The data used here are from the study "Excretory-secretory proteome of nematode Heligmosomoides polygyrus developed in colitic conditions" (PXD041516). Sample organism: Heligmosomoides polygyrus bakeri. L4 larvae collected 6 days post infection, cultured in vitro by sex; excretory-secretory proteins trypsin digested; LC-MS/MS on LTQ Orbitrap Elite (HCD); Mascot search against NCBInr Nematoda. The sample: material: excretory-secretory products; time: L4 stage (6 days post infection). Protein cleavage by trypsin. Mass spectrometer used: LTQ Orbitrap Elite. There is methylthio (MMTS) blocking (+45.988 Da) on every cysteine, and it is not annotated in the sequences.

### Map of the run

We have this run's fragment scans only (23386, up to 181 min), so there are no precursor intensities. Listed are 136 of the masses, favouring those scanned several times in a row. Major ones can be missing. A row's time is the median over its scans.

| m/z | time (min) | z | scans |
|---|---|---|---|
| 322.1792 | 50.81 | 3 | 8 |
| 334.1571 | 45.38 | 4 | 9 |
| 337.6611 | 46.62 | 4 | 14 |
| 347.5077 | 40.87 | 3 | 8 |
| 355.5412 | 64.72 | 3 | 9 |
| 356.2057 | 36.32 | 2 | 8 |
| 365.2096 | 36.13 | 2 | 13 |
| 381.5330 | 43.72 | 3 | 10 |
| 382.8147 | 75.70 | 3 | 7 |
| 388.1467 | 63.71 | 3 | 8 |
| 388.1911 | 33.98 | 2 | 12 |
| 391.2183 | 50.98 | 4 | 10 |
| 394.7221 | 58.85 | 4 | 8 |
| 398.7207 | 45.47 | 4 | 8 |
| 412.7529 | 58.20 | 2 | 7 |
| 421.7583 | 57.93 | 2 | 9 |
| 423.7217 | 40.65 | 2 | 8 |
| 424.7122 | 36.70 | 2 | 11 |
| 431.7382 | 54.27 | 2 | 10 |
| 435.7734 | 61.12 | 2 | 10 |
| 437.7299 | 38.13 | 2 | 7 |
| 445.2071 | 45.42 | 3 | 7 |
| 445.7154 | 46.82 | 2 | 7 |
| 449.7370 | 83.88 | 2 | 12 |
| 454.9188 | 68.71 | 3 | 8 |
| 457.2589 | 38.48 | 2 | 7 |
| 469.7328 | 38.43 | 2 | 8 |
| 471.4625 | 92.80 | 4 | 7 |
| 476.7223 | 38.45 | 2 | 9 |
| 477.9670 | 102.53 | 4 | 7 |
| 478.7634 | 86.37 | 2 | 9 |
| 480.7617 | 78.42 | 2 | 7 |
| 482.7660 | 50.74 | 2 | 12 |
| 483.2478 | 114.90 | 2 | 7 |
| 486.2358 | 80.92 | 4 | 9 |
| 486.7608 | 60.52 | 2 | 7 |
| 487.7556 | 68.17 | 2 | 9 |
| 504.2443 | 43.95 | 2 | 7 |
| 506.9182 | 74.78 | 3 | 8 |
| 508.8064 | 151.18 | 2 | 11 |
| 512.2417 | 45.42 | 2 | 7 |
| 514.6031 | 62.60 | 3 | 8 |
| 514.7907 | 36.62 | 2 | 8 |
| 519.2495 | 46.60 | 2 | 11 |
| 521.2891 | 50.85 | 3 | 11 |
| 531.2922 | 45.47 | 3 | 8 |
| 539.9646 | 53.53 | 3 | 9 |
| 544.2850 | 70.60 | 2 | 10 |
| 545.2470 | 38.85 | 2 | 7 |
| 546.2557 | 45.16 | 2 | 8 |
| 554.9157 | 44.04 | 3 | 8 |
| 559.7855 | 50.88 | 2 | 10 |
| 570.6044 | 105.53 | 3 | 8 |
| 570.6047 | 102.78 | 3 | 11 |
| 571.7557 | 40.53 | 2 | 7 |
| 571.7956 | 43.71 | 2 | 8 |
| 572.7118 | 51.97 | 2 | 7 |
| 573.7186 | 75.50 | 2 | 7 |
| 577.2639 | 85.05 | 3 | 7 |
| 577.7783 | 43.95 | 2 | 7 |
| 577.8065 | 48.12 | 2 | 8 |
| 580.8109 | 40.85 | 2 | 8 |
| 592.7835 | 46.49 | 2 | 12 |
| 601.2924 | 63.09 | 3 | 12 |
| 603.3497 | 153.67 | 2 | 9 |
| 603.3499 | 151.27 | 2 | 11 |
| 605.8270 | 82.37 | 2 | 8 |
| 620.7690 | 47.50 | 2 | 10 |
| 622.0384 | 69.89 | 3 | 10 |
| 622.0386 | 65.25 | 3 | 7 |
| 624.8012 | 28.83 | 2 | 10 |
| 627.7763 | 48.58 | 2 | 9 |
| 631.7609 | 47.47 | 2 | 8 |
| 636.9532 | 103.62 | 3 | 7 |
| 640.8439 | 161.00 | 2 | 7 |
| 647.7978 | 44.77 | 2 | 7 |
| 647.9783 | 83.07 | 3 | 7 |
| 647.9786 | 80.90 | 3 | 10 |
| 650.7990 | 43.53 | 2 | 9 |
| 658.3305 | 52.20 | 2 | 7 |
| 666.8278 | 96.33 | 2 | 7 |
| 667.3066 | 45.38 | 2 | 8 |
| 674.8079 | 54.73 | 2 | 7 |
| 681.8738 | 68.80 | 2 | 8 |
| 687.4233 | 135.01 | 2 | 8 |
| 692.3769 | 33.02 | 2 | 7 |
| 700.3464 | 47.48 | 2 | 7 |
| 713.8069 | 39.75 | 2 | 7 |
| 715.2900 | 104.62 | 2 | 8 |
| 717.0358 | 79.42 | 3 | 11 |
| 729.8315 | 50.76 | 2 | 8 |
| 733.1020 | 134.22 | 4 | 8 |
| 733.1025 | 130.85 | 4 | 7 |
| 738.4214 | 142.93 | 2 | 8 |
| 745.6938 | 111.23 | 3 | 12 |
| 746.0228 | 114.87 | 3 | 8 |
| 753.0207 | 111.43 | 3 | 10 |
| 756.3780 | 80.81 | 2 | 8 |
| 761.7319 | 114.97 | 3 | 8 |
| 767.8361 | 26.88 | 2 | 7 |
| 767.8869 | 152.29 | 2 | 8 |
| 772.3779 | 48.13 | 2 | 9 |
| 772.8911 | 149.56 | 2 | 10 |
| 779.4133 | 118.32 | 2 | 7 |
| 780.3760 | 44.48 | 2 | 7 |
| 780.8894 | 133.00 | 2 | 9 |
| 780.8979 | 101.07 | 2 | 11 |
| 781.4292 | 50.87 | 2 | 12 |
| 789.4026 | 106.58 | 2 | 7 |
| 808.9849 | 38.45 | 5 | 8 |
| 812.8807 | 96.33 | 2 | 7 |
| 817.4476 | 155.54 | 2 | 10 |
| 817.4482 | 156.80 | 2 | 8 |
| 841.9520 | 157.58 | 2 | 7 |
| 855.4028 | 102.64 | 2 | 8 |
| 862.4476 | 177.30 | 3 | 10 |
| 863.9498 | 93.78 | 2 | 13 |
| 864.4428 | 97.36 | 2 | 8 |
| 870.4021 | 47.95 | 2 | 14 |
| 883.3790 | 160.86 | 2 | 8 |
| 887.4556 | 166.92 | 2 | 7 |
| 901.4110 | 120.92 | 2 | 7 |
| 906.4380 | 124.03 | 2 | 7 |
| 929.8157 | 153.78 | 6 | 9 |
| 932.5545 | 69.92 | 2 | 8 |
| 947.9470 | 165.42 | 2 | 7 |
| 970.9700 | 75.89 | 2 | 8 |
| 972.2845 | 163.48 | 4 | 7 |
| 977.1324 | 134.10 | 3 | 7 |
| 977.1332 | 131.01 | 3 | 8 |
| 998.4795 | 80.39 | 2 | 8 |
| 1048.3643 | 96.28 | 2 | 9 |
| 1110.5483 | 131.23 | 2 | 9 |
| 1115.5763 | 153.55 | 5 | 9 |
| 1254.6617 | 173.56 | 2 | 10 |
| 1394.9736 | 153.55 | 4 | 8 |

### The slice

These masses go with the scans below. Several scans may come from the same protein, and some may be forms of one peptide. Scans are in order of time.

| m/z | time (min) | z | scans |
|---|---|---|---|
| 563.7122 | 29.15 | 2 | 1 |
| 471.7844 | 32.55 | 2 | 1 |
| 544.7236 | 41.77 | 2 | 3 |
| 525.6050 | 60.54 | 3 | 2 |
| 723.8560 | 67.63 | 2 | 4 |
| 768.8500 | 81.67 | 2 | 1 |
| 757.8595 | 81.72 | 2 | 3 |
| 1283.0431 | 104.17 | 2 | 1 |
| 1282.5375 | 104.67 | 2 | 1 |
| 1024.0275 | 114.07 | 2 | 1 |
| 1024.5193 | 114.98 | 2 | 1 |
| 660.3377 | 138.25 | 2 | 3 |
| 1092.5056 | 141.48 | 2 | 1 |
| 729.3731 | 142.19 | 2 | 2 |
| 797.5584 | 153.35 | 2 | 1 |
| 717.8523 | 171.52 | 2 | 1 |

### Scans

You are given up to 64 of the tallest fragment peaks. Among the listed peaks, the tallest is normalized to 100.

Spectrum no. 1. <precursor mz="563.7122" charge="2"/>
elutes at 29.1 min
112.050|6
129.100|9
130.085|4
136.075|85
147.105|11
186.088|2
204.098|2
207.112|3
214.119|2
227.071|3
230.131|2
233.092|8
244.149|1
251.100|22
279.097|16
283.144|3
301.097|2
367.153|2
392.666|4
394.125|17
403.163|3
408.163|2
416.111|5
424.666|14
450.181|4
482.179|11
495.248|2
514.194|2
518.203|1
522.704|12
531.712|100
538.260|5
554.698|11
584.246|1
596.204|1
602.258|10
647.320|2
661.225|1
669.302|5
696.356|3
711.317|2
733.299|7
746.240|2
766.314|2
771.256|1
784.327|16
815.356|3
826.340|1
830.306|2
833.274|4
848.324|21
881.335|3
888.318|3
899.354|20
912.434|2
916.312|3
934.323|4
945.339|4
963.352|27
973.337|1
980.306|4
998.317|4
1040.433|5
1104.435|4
Peak identities: -
Best match: not identified

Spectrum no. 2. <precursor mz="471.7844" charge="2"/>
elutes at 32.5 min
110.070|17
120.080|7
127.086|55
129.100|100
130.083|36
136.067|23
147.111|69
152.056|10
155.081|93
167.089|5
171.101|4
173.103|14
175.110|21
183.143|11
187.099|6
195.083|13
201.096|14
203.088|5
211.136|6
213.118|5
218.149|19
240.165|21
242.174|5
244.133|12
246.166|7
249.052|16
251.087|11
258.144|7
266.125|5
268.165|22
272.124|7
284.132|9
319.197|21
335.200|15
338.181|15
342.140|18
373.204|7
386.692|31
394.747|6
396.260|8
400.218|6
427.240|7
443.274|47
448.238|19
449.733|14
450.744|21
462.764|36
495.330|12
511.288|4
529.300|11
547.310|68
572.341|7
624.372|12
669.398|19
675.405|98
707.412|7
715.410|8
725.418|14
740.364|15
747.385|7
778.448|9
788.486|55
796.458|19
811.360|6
Peak identities: 147.111 (y(1) +K) | 218.149 (y(2) +A) | 319.197 (y(3) +T) | 448.238 (y(4) +E) | 547.310 (y(5) +V) | 675.405 (y(6) +K) | 788.486 (y(7) +I) | 394.747 (y(7) 2+) | 443.274 (y(8) 2+ +P) | 155.081 (b(2) +GP) | 268.165 (b(3) +I) | 396.260 (b(4) +K) | 495.330 (b(5) +V) | 624.372 (b(6) +E) | 725.418 (b(7) +T) | 796.458 (b(8) +A) | 529.300 (y(5)-H2O) | 707.412 (b(7)-H2O) | 778.448 (b(8)-H2O) | 127.086 (a(2))
Best match: GPIKVETAK, almost certain
From: Nuclear disruption protein (HPBE_LOCUS1603, A0A183F610)

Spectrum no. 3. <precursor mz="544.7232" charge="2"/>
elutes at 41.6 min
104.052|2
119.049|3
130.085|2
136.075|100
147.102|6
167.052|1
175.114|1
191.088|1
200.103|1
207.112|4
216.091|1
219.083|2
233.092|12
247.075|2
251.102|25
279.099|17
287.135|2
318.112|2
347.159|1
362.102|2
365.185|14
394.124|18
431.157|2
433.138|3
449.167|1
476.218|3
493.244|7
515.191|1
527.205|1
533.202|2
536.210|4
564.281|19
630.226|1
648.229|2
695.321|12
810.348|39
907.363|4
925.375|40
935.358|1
Peak identities: 365.185 (y(3) +SMK) | 493.244 (y(4) +Q) | 564.281 (y(5) +A) | 695.321 (y(6) +M) | 810.348 (y(7) +D) | 925.375 (y(8) +D) | 279.099 (b(2) +YD) | 394.124 (b(3) +D) | 130.085 (y(1)-NH3) | 476.218 (y(4)-NH3) | 907.363 (y(8)-H2O) | 251.102 (a(2)) | 536.210 (prec-NH3 2+) | 200.103 (internal AQ) | 247.075 (internal DM) | 287.135 (internal AQS) | 318.112 (internal DMA) | 362.102 (internal DDM) | 433.138 (internal DDMA) | 104.052 (imm. M) | 136.075 (imm. Y)
Best match: YDDMAQSMK, almost certain
From: 14_3_3 domain-containing protein (HPBE_LOCUS13761, A0A183FYM3)

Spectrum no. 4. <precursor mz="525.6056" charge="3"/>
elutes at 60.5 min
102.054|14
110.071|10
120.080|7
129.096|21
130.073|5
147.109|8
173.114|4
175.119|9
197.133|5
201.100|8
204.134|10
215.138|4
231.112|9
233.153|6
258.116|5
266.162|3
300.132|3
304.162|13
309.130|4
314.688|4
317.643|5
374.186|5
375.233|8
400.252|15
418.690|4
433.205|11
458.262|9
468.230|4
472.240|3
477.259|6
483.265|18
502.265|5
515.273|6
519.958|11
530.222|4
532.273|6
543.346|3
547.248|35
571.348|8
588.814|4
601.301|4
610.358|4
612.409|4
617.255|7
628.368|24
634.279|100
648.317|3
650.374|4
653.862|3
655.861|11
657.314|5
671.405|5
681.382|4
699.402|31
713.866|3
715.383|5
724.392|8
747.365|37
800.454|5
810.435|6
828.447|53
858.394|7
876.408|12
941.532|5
Peak identities: 175.119 (y(1) +R) | 304.162 (y(2) +E) | 433.205 (y(3) +E) | 547.248 (y(4) +N) | 634.279 (y(5) +S) | 317.643 (y(5) 2+) | 747.365 (y(6) +L) | 374.186 (y(6) 2+) | 876.408 (y(7) +E) | 458.262 (b(4)) | 571.348 (b(5) +L) | 628.368 (b(6) +G) | 314.688 (b(6) 2+) | 699.402 (b(7) +A) | 828.447 (b(8) +E) | 941.532 (b(9) +L) | 530.222 (y(4)-NH3) | 617.255 (y(5)-NH3) | 309.130 (y(5)-NH3 2+) | 858.394 (y(7)-H2O) | 610.358 (b(6)-H2O) | 810.435 (b(8)-H2O) | 671.405 (a(7)) | 800.454 (a(8)) | 102.054 (imm. E)
Best match: KVTELGAELSNEER, almost certain
From: 14_3_3 domain-containing protein (HPBE_LOCUS13761, A0A183FYM3)

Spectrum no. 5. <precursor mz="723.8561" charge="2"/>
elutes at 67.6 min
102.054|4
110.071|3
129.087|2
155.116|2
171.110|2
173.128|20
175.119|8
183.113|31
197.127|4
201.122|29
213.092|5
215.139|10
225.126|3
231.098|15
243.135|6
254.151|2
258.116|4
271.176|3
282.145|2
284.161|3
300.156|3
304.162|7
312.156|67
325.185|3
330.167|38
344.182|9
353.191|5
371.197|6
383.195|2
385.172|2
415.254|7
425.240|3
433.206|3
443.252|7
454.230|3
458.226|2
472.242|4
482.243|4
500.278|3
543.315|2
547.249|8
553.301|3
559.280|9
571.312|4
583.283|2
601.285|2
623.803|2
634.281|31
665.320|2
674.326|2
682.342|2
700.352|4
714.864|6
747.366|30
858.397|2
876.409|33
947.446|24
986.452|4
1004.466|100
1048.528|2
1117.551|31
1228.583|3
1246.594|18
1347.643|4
Compared with scan 4, this peptide measures about 128.10 Da lighter. Shared peaks include scan 4's y(1), y(2), y(3), y(4), y(5), y(6) and y(7). Moved by the same mass: that scan's b(4) to 330.167 (b(3) here), b(5) to 443.252 (b(4) here), b(6) to 500.278 (b(5) here), b(7) to 571.312 (b(6) here), b(8) to 700.352 (b(7) here).
Peak identities: 175.119 (y(1) +R) | 304.162 (y(2) +E) | 433.206 (y(3) +E) | 547.249 (y(4) +N) | 634.281 (y(5) +S) | 747.366 (y(6) +L) | 876.409 (y(7) +E) | 947.446 (y(8) +A) | 1004.466 (y(9) +G) | 1117.551 (y(10) +L) | 559.280 (y(10) 2+) | 1246.594 (y(11) +E) | 623.803 (y(11) 2+) | 1347.643 (y(12) +T) | 674.326 (y(12) 2+) | 201.122 (b(2) +VT) | 330.167 (b(3) +E) | 443.252 (b(4) +L) | 500.278 (b(5) +G) | 571.312 (b(6) +A) | 700.352 (b(7) +E) | 858.397 (y(7)-H2O) | 986.452 (y(9)-H2O) | 1228.583 (y(11)-H2O) | 665.320 (y(12)-H2O 2+) | 183.113 (b(2)-H2O) | 312.156 (b(3)-H2O) | 425.240 (b(4)-H2O) | 553.301 (b(6)-H2O) | 682.342 (b(7)-H2O) | 173.128 (a(2)) | 415.254 (a(4)) | 543.315 (a(6)) | 215.139 (internal EL-CO) | 225.126 (internal EL-H2O) | 231.098 (internal TE) | 243.135 (internal EL) | 282.145 (internal ELG-H2O) | 300.156 (internal ELG) | 344.182 (internal TEL) | 371.197 (internal ELGA) | 102.054 (imm. E)
Best match: VTELGAELSNEER, almost certain
From: 14_3_3 domain-containing protein (HPBE_LOCUS13761, A0A183FYM3)

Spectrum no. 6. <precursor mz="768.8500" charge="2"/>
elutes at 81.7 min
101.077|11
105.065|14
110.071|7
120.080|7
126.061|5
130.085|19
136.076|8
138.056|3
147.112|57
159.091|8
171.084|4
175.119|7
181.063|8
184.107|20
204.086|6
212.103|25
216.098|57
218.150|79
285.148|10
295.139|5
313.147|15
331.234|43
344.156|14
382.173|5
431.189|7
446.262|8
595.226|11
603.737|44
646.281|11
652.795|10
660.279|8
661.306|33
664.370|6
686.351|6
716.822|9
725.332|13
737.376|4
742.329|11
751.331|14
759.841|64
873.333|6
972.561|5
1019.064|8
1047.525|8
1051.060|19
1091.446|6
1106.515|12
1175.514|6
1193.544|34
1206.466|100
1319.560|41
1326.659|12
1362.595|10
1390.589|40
Peak identities: 147.112 (y(1) +K) | 218.150 (y(2) +A) | 331.234 (y(3) +I) | 446.262 (y(4) +D) | 664.370 (y(6) +AF) | 1106.515 (y(9) +YQE[Cation:Na]) | 1193.544 (y(10) +S) | 661.306 (y(11) 2+ +Q) | 725.332 (y(12) 2+ +Q) | 216.098 (b(2) +SQ) | 344.156 (b(3) +Q) | 431.189 (b(4) +S) | 873.333 (b(7) +YQE[Cation:Na]) | 1091.446 (b(9) +AF) | 1206.466 (b(10) +D) | 1319.560 (b(11) +I) | 1390.589 (b(12) +A) | 130.085 (y(1)-NH3) | 652.795 (y(11)-NH3 2+) | 716.822 (y(12)-NH3 2+) | 1362.595 (a(12)) | 759.841 (prec-H2O 2+) | 120.080 (imm. F) | 136.076 (imm. Y)
Best match: SQQSYQEAFDIAK, carrying a sodium ion in place of a proton (+21.982 Da) at an undetermined site, highly likely
From: 14_3_3 domain-containing protein (HPBE_LOCUS13761, A0A183FYM3)

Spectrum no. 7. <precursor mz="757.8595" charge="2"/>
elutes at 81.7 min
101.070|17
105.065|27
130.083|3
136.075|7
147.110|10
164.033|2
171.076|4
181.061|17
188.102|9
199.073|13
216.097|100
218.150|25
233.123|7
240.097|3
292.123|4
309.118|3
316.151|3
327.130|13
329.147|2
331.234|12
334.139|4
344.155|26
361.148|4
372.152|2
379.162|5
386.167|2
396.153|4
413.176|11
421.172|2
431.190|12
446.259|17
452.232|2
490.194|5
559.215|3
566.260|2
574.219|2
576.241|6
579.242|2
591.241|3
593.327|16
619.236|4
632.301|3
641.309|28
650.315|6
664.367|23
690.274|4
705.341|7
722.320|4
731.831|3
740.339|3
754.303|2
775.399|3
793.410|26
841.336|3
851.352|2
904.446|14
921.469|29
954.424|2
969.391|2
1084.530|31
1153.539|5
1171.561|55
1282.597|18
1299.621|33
Against scan 6, the neutral mass is about 21.98 Da lighter. Shared peaks include that scan's b(2), b(3), b(4), y(1), y(2), y(3), y(4) and y(6). Moved by the same mass, divided by the ion's charge: that scan's b(7) to 851.352, y(9) to 1084.530, y(10) to 1171.561, y(11) 2+ to 650.315.
Peak identities: 147.110 (y(1) +K) | 218.150 (y(2) +A) | 331.234 (y(3) +I) | 446.259 (y(4) +D) | 593.327 (y(5) +F) | 664.367 (y(6) +A) | 793.410 (y(7) +E) | 921.469 (y(8) +Q) | 1084.530 (y(9) +Y) | 1171.561 (y(10) +S) | 1299.621 (y(11) +Q) | 650.315 (y(11) 2+) | 216.097 (b(2) +SQ) | 344.155 (b(3) +Q) | 431.190 (b(4) +S) | 851.352 (b(7) +YQE) | 775.399 (y(7)-H2O) | 904.446 (y(8)-NH3) | 452.232 (y(8)-H2O 2+) | 1153.539 (y(10)-H2O) | 1282.597 (y(11)-NH3) | 641.309 (y(11)-H2O 2+) | 705.341 (y(12)-H2O 2+) | 199.073 (b(2)-NH3) | 327.130 (b(3)-NH3) | 413.176 (b(4)-H2O) | 576.241 (b(5)-H2O) | 188.102 (a(2)) | 329.147 (internal QEA) | 334.139 (internal AFD) | 361.148 (internal QSY-H2O) | 379.162 (internal QSY) | 421.172 (internal YQE) | 101.070 (imm. Q) | 136.075 (imm. Y)
Best match: SQQSYQEAFDIAK, almost certain
From: 14_3_3 domain-containing protein (HPBE_LOCUS13761, A0A183FYM3)

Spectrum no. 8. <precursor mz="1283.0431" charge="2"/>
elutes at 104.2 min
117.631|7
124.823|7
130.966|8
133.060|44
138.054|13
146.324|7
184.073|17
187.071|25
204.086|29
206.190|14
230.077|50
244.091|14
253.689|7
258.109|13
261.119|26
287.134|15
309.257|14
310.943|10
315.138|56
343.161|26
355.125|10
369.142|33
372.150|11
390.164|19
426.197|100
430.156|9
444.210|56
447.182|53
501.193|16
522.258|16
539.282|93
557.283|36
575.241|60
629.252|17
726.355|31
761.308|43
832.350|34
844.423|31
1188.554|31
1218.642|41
Peak identities: 133.060 (y(1) +N) | 261.119 (y(3) +GA) | 390.164 (y(4) +E) | 447.182 (y(5) +G) | 575.241 (y(6) +Q) | 761.308 (y(8) +GE) | 832.350 (y(9) +A) | 230.077 (b(2) +DN) | 343.161 (b(3) +L) | 444.210 (b(4) +T) | 557.283 (b(5) +L) | 844.423 (b(7) +WT) | 1188.554 (b(11)) | 187.071 (y(2)-NH3) | 244.091 (y(3)-NH3) | 372.150 (y(4)-H2O) | 430.156 (y(5)-NH3) | 426.197 (b(4)-H2O) | 539.282 (b(5)-H2O) | 726.355 (b(6)-NH3) | 258.109 (internal EQ)
Best match: DNLTLWTSDAAADDQDAGEQGEGAN at M+1, almost certain
From: 14_3_3 domain-containing protein (HPBE_LOCUS13761, A0A183FYM3)

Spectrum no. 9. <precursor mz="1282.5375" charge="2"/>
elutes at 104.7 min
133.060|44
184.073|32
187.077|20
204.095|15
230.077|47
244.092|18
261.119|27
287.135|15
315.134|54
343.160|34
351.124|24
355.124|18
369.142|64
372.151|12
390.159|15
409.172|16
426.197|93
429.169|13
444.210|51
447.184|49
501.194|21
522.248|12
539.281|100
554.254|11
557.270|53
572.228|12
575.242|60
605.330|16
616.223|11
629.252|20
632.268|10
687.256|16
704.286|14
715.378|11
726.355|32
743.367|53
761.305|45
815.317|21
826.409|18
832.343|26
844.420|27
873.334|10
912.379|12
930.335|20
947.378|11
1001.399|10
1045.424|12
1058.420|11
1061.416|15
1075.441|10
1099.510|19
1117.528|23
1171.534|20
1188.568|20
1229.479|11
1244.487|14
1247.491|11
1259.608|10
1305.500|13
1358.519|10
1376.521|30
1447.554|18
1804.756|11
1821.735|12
Peak identities: 133.060 (y(1) +N) | 204.095 (y(2) +A) | 261.119 (y(3) +G) | 390.159 (y(4) +E) | 447.184 (y(5) +G) | 575.242 (y(6) +Q) | 704.286 (y(7) +E) | 761.305 (y(8) +G) | 832.343 (y(9) +A) | 947.378 (y(10) +D) | 1075.441 (y(11) +Q) | 1305.500 (y(13) +DD) | 1376.521 (y(14) +A) | 1447.554 (y(15) +A) | 230.077 (b(2) +DN) | 343.160 (b(3) +L) | 444.210 (b(4) +T) | 743.367 (b(6) +LW) | 844.420 (b(7) +T) | 1117.528 (b(10) +SDA) | 1188.568 (b(11) +A) | 1259.608 (b(12) +A) | 244.092 (y(3)-NH3) | 372.151 (y(4)-H2O) | 429.169 (y(5)-H2O) | 687.256 (y(7)-NH3) | 815.317 (y(9)-NH3) | 930.335 (y(10)-NH3) | 1058.420 (y(11)-NH3) | 1358.519 (y(14)-H2O) | 426.197 (b(4)-H2O) | 539.281 (b(5)-H2O) | 726.355 (b(6)-NH3) | 826.409 (b(7)-H2O) | 1099.510 (b(10)-H2O) | 1171.534 (b(11)-NH3) | 715.378 (a(6))
Best match: DNLTLWTSDAAADDQDAGEQGEGAN, almost certain
From: 14_3_3 domain-containing protein (HPBE_LOCUS13761, A0A183FYM3)

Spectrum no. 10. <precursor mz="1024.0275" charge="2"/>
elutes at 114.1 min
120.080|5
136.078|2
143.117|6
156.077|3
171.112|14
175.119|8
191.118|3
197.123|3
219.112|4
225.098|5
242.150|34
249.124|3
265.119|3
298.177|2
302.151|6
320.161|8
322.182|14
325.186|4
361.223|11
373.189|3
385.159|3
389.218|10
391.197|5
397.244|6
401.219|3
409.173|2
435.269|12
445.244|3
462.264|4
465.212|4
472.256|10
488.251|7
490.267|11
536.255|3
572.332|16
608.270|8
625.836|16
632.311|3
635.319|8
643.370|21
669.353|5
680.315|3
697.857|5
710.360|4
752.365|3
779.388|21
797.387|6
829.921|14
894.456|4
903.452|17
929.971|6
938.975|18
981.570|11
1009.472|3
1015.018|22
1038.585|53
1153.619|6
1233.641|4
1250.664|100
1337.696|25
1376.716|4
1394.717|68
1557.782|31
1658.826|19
Peak identities: 175.119 (y(1) +R) | 322.182 (y(2) +F) | 435.269 (y(3) +L) | 572.332 (y(4) +H) | 643.370 (y(5) +A) | 981.570 (y(8) +PQI) | 1038.585 (y(9) +G) | 1153.619 (y(10) +D) | 1250.664 (y(11) +P) | 625.836 (y(11) 2+) | 1337.696 (y(12) +S) | 669.353 (y(12) 2+) | 1394.717 (y(13) +G) | 697.857 (y(13) 2+) | 1557.782 (y(14) +Y) | 779.388 (y(14) 2+) | 1658.826 (y(15) +T) | 829.921 (y(15) 2+) | 903.452 (y(16) 2+ +F) | 938.975 (y(17) 2+ +A) | 171.112 (b(2) +AV) | 242.150 (b(3) +A) | 389.218 (b(4) +F) | 490.267 (b(5) +T) | 710.360 (b(7) +YG) | 797.387 (b(8) +S) | 1009.472 (b(10) +PD) | 1233.641 (y(11)-NH3) | 1376.716 (y(13)-H2O) | 894.456 (y(16)-H2O 2+) | 929.971 (y(17)-H2O 2+) | 472.256 (b(5)-H2O) | 635.319 (b(6)-H2O) | 143.117 (a(2)) | 361.223 (a(4)) | 1015.018 (prec-H2O 2+) | 191.118 (internal AF-CO) | 219.112 (internal AF) | 249.124 (internal FT) | 265.119 (internal TY) | 302.151 (internal AFT-H2O) | 320.161 (internal AFT) | 409.173 (internal TYGS) | 120.080 (imm. F) | 136.078 (imm. Y)
Best match: AVAFTYGSPDGPQIAHLFR, almost certain
From: Nuclear disruption protein (HPBE_LOCUS1603, A0A183F610)

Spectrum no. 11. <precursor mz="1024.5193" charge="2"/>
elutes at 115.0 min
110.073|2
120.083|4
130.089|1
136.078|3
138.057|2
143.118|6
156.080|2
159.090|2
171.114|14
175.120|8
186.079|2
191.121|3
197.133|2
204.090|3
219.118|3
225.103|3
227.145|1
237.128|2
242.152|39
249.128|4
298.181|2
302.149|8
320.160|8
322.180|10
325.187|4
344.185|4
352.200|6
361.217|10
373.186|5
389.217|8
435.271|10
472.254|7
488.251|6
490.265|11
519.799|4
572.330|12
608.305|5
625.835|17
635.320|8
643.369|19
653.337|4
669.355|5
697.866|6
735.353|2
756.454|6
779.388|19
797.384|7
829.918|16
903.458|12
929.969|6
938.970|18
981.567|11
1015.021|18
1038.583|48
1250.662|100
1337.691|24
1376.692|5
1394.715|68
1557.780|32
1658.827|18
Peak identities: 175.120 (y(1) +R) | 435.271 (y(3) +LF) | 572.330 (y(4) +H) | 643.369 (y(5) +A) | 756.454 (y(6) +I) | 981.567 (y(8) +PQ) | 1038.583 (y(9) +G) | 519.799 (y(9) 2+) | 1250.662 (y(11) +PD) | 625.835 (y(11) 2+) | 1337.691 (y(12) +S) | 669.355 (y(12) 2+) | 1394.715 (y(13) +G) | 697.866 (y(13) 2+) | 1557.780 (y(14) +Y) | 779.388 (y(14) 2+) | 1658.827 (y(15) +T) | 829.918 (y(15) 2+) | 903.458 (y(16) 2+ +F) | 938.970 (y(17) 2+ +A) | 171.114 (b(2) +AV) | 242.152 (b(3) +A) | 389.217 (b(4) +F) | 490.265 (b(5) +T) | 653.337 (b(6) +Y) | 797.384 (b(8) +GS) | 1376.692 (y(13)-H2O) | 929.969 (y(17)-H2O 2+) | 472.254 (b(5)-H2O) | 635.320 (b(6)-H2O) | 143.118 (a(2)) | 1015.021 (prec-H2O 2+) | 302.149 (internal AFT-H2O) | 320.160 (internal AFT) | 608.305 (internal PDGPQI) | 110.073 (imm. H) | 120.083 (imm. F) | 136.078 (imm. Y)
Best match: AVAFTYGSPDGPQIAHLFR at M+1, highly likely
From: Nuclear disruption protein (HPBE_LOCUS1603, A0A183F610)

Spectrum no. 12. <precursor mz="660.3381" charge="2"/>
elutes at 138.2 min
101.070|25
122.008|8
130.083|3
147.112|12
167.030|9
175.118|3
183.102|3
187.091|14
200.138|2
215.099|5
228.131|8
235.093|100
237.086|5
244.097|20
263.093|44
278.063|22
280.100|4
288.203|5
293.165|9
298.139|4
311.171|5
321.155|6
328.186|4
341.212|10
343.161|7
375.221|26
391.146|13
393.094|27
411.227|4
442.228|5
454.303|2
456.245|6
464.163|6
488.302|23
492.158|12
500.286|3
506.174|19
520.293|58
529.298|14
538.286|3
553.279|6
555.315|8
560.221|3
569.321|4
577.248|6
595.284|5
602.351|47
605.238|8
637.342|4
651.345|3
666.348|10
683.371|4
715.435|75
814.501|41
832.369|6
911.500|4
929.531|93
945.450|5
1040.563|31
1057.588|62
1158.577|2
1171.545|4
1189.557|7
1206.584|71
Peak identities: 147.112 (y(1) +K) | 375.221 (y(3) +LD) | 488.302 (y(4) +L) | 602.351 (y(5) +N) | 715.435 (y(6) +L) | 814.501 (y(7) +V) | 929.531 (y(8) +D) | 1057.588 (y(9) +Q) | 529.298 (y(9) 2+) | 1206.584 (y(10) +C) | 391.146 (b(3) +ICQ) | 506.174 (b(4) +D) | 605.238 (b(5) +V) | 832.369 (b(7) +LN) | 945.450 (b(8) +L) | 293.165 (y(5)-NH3 2+) | 1040.563 (y(9)-NH3) | 520.293 (y(9)-H2O 2+) | 1189.557 (y(10)-NH3) | 595.284 (y(10)-NH3 2+) | 235.093 (a(2)) | 577.248 (a(5)) | 278.063 (internal CQ) | 328.186 (internal DVL) | 343.161 (internal QDV) | 442.228 (internal DVLN) | 454.303 (internal LNLL) | 456.245 (internal QDVL) | 492.158 (internal CQDV) | 101.070 (imm. Q)
Best match: ICQDVLNLLDK, almost certain
From: 14_3_3 domain-containing protein (HPBE_LOCUS13761, A0A183FYM3)

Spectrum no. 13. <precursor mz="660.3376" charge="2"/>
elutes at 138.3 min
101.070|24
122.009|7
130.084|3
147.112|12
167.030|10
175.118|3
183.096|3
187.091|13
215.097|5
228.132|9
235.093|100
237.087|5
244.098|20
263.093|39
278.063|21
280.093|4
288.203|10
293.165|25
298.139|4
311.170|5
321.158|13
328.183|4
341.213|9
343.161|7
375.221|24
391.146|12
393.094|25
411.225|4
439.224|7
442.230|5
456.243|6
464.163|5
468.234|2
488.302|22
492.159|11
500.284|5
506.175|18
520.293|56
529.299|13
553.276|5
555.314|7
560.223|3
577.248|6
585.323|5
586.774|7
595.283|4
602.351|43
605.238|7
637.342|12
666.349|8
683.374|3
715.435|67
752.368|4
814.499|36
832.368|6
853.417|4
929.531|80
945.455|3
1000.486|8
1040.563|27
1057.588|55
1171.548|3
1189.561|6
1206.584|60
Same precursor as scan 12 and at about the same time. The peaks in common include that scan's y(4), y(5), y(6), y(7), y(8), y(9), y(9) 2+ and y(10).
Peak identities: 147.112 (y(1) +K) | 375.221 (y(3) +LD) | 488.302 (y(4) +L) | 602.351 (y(5) +N) | 715.435 (y(6) +L) | 814.499 (y(7) +V) | 929.531 (y(8) +D) | 1057.588 (y(9) +Q) | 529.299 (y(9) 2+) | 1206.584 (y(10) +C) | 391.146 (b(3) +ICQ) | 506.175 (b(4) +D) | 605.238 (b(5) +V) | 832.368 (b(7) +LN) | 945.455 (b(8) +L) | 130.084 (y(1)-NH3) | 585.323 (y(5)-NH3) | 293.165 (y(5)-NH3 2+) | 1040.563 (y(9)-NH3) | 520.293 (y(9)-H2O 2+) | 1189.561 (y(10)-NH3) | 595.283 (y(10)-NH3 2+) | 235.093 (a(2)) | 577.248 (a(5)) | 228.132 (internal LN) | 278.063 (internal CQ) | 343.161 (internal QDV) | 442.230 (internal DVLN) | 456.243 (internal QDVL) | 492.159 (internal CQDV) | 101.070 (imm. Q)
Best match: ICQDVLNLLDK, almost certain
From: 14_3_3 domain-containing protein (HPBE_LOCUS13761, A0A183FYM3)

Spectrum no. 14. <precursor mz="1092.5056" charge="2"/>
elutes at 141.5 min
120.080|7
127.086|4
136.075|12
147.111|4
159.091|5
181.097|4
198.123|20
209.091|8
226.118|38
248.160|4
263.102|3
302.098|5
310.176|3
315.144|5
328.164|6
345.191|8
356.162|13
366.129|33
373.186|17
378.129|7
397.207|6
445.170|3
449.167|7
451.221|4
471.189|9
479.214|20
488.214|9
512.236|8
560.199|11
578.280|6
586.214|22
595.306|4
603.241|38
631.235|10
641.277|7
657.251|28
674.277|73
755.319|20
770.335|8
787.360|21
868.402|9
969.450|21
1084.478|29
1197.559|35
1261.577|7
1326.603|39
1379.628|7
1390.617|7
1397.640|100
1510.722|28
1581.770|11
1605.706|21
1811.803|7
Peak identities: 147.111 (y(1) +K) | 310.176 (y(2) +Y) | 397.207 (y(3) +S) | 512.236 (y(4) +D) | 641.277 (y(5) +E) | 755.319 (y(6) +N) | 868.402 (y(7) +L) | 969.450 (y(8) +T) | 1084.478 (y(9) +D) | 1197.559 (y(10) +L) | 1326.603 (y(11) +E) | 1397.640 (y(12) +A) | 1510.722 (y(13) +I) | 1581.770 (y(14) +A) | 1811.803 (y(16) +DD) | 226.118 (b(2) +[Delta:H(2)C(2)]-QA) | 373.186 (b(3) +F) | 488.214 (b(4) +D) | 603.241 (b(5) +D) | 674.277 (b(6) +A) | 787.360 (b(7) +I) | 1379.628 (y(12)-H2O) | 209.091 (b(2)-NH3) | 356.162 (b(3)-NH3) | 471.189 (b(4)-NH3) | 586.214 (b(5)-NH3) | 657.251 (b(6)-NH3) | 770.335 (b(7)-NH3) | 127.086 (a(1)) | 198.123 (a(2)) | 345.191 (a(3)) | 263.102 (internal FD) | 302.098 (internal DDA) | 366.129 (internal DSY) | 378.129 (internal FDD) | 449.167 (internal AFDD) | 120.080 (imm. F) | 136.075 (imm. Y)
Best match: [Delta:H(2)C(2)]-QAFDDAIAELDTLNEDSYK, more likely than not
From: 14_3_3 domain-containing protein (HPBE_LOCUS13761, A0A183FYM3), if the peptide is right

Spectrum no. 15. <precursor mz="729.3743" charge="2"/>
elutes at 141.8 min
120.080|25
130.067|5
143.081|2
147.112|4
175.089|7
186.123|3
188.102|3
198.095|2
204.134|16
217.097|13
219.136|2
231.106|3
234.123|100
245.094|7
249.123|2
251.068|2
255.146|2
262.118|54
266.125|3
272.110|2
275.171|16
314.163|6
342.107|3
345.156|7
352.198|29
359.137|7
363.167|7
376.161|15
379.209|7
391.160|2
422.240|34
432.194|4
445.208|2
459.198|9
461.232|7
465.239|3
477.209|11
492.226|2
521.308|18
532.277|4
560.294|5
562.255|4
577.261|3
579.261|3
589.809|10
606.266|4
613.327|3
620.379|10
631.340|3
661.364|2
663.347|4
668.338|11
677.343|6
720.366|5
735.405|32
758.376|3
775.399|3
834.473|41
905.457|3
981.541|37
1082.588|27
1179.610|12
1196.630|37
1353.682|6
Peak identities: 147.112 (y(1) +K) | 204.134 (y(2) +G) | 275.171 (y(3) +A) | 422.240 (y(4) +F) | 521.308 (y(5) +V) | 620.379 (y(6) +V) | 735.405 (y(7) +D) | 834.473 (y(8) +V) | 981.541 (y(9) +F) | 1082.588 (y(10) +T) | 1196.630 (y(11) +N) | 262.118 (b(2) +NF) | 376.161 (b(3) +N) | 477.209 (b(4) +T) | 186.123 (y(2)-H2O) | 1179.610 (y(11)-NH3) | 589.809 (y(11)-H2O 2+) | 663.347 (y(12)-H2O 2+) | 245.094 (b(2)-NH3) | 359.137 (b(3)-NH3) | 459.198 (b(4)-H2O) | 606.266 (b(5)-H2O) | 234.123 (a(2)) | 720.366 (prec-H2O 2+) | 249.123 (internal TF) | 345.156 (internal FNT-H2O) | 363.167 (internal FNT) | 120.080 (imm. F)
Best match: NFNTFVDVVFAGK, almost certain
From: Nuclear disruption protein (HPBE_LOCUS1603, A0A183F610)

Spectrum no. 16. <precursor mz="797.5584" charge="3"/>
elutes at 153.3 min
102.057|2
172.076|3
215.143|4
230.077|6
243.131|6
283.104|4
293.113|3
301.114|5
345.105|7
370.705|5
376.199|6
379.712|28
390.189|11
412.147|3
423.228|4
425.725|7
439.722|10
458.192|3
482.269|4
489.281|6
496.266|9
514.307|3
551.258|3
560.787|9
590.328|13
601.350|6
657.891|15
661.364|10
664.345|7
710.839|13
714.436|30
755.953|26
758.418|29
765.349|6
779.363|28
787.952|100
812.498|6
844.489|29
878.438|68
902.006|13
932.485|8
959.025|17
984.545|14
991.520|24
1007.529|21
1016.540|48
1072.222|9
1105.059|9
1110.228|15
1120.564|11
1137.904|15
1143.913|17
Peak identities: -
Best match: not identified

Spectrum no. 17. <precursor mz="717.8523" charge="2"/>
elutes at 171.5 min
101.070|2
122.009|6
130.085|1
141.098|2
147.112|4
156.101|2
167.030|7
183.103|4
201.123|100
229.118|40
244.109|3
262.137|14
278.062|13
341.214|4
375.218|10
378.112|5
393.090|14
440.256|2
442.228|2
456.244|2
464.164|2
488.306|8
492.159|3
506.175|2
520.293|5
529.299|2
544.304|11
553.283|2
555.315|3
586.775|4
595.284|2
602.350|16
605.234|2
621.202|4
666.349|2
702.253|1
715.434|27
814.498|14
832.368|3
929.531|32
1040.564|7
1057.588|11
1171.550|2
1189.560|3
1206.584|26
Compared with scan 12, this peptide measures about 115.03 Da heavier. Shared peaks include scan 12's y(4), y(5), y(6), y(7), y(8), y(9), y(9) 2+ and y(10). Shifted by that mass: that scan's b(3) to 506.175 (b(4) here), b(4) to 621.202 (b(5) here).
Peak identities: 147.112 (y(1) +K) | 262.137 (y(2) +D) | 375.218 (y(3) +L) | 488.306 (y(4) +L) | 602.350 (y(5) +N) | 715.434 (y(6) +L) | 814.498 (y(7) +V) | 929.531 (y(8) +D) | 1057.588 (y(9) +Q) | 529.299 (y(9) 2+) | 1206.584 (y(10) +C) | 229.118 (b(2) +DI) | 378.112 (b(3) +C) | 506.175 (b(4) +Q) | 621.202 (b(5) +D) | 130.085 (y(1)-NH3) | 1040.564 (y(9)-NH3) | 520.293 (y(9)-H2O 2+) | 1189.560 (y(10)-NH3) | 595.284 (y(10)-NH3 2+) | 702.253 (b(6)-H2O) | 201.123 (a(2)) | 278.062 (internal CQ) | 393.090 (internal CQD) | 442.228 (internal DVLN) | 456.244 (internal QDVL) | 492.159 (internal CQDV) | 101.070 (imm. Q)
Best match: DICQDVLNLLDK, almost certain
From: 14_3_3 domain-containing protein (HPBE_LOCUS13761, A0A183FYM3)

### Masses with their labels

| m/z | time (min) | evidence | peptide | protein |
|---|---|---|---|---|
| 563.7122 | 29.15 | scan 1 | unlabelled | - |
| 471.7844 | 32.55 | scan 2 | GPIKVETAK | Nuclear disruption protein (A0A183F610) |
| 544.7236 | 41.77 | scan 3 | YDDMAQSMK | 14_3_3 domain-containing protein (A0A183FYM3) |
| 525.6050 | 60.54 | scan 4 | KVTELGAELSNEER | 14_3_3 domain-containing protein (A0A183FYM3) |
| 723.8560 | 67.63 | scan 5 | VTELGAELSNEER | 14_3_3 domain-containing protein (A0A183FYM3) |
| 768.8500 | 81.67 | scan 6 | SQQSYQEAFDIAK with a sodium ion in place of a proton (+21.982 Da) (unlocalised) | 14_3_3 domain-containing protein (A0A183FYM3) |
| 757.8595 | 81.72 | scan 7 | SQQSYQEAFDIAK | 14_3_3 domain-containing protein (A0A183FYM3) |
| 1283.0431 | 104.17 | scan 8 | DNLTLWTSDAAADDQDAGEQGEGAN at M+1 | 14_3_3 domain-containing protein (A0A183FYM3) |
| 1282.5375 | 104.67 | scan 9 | DNLTLWTSDAAADDQDAGEQGEGAN | 14_3_3 domain-containing protein (A0A183FYM3) |
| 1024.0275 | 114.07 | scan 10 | AVAFTYGSPDGPQIAHLFR | Nuclear disruption protein (A0A183F610) |
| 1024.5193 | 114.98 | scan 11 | AVAFTYGSPDGPQIAHLFR at M+1 | Nuclear disruption protein (A0A183F610) |
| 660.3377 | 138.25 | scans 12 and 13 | ICQDVLNLLDK | 14_3_3 domain-containing protein (A0A183FYM3) |
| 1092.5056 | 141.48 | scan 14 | [Delta:H(2)C(2)]-QAFDDAIAELDTLNEDSYK (uncertain) | 14_3_3 domain-containing protein (A0A183FYM3), if the peptide is right |
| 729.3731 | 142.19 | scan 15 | NFNTFVDVVFAGK | Nuclear disruption protein (A0A183F610) |
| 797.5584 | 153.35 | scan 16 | unlabelled | - |
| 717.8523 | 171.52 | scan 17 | DICQDVLNLLDK | 14_3_3 domain-containing protein (A0A183FYM3) |

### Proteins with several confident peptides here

- Scans 2, 10, 11 and 15: 3 peptides of Nuclear disruption protein (HPBE_LOCUS1603, A0A183F610). These scans cover residues 15-23, 55-67 and 73-91 of its 114 residues.
- Scans 3, 4, 5, 6, 7, 8, 9, 12, 13 and 17: 7 peptides of 14_3_3 domain-containing protein (HPBE_LOCUS13761, A0A183FYM3). These scans cover residues 21-43, 94-105, 146-158 and 225-249 of its 249 residues. Scan 14 may belong here too.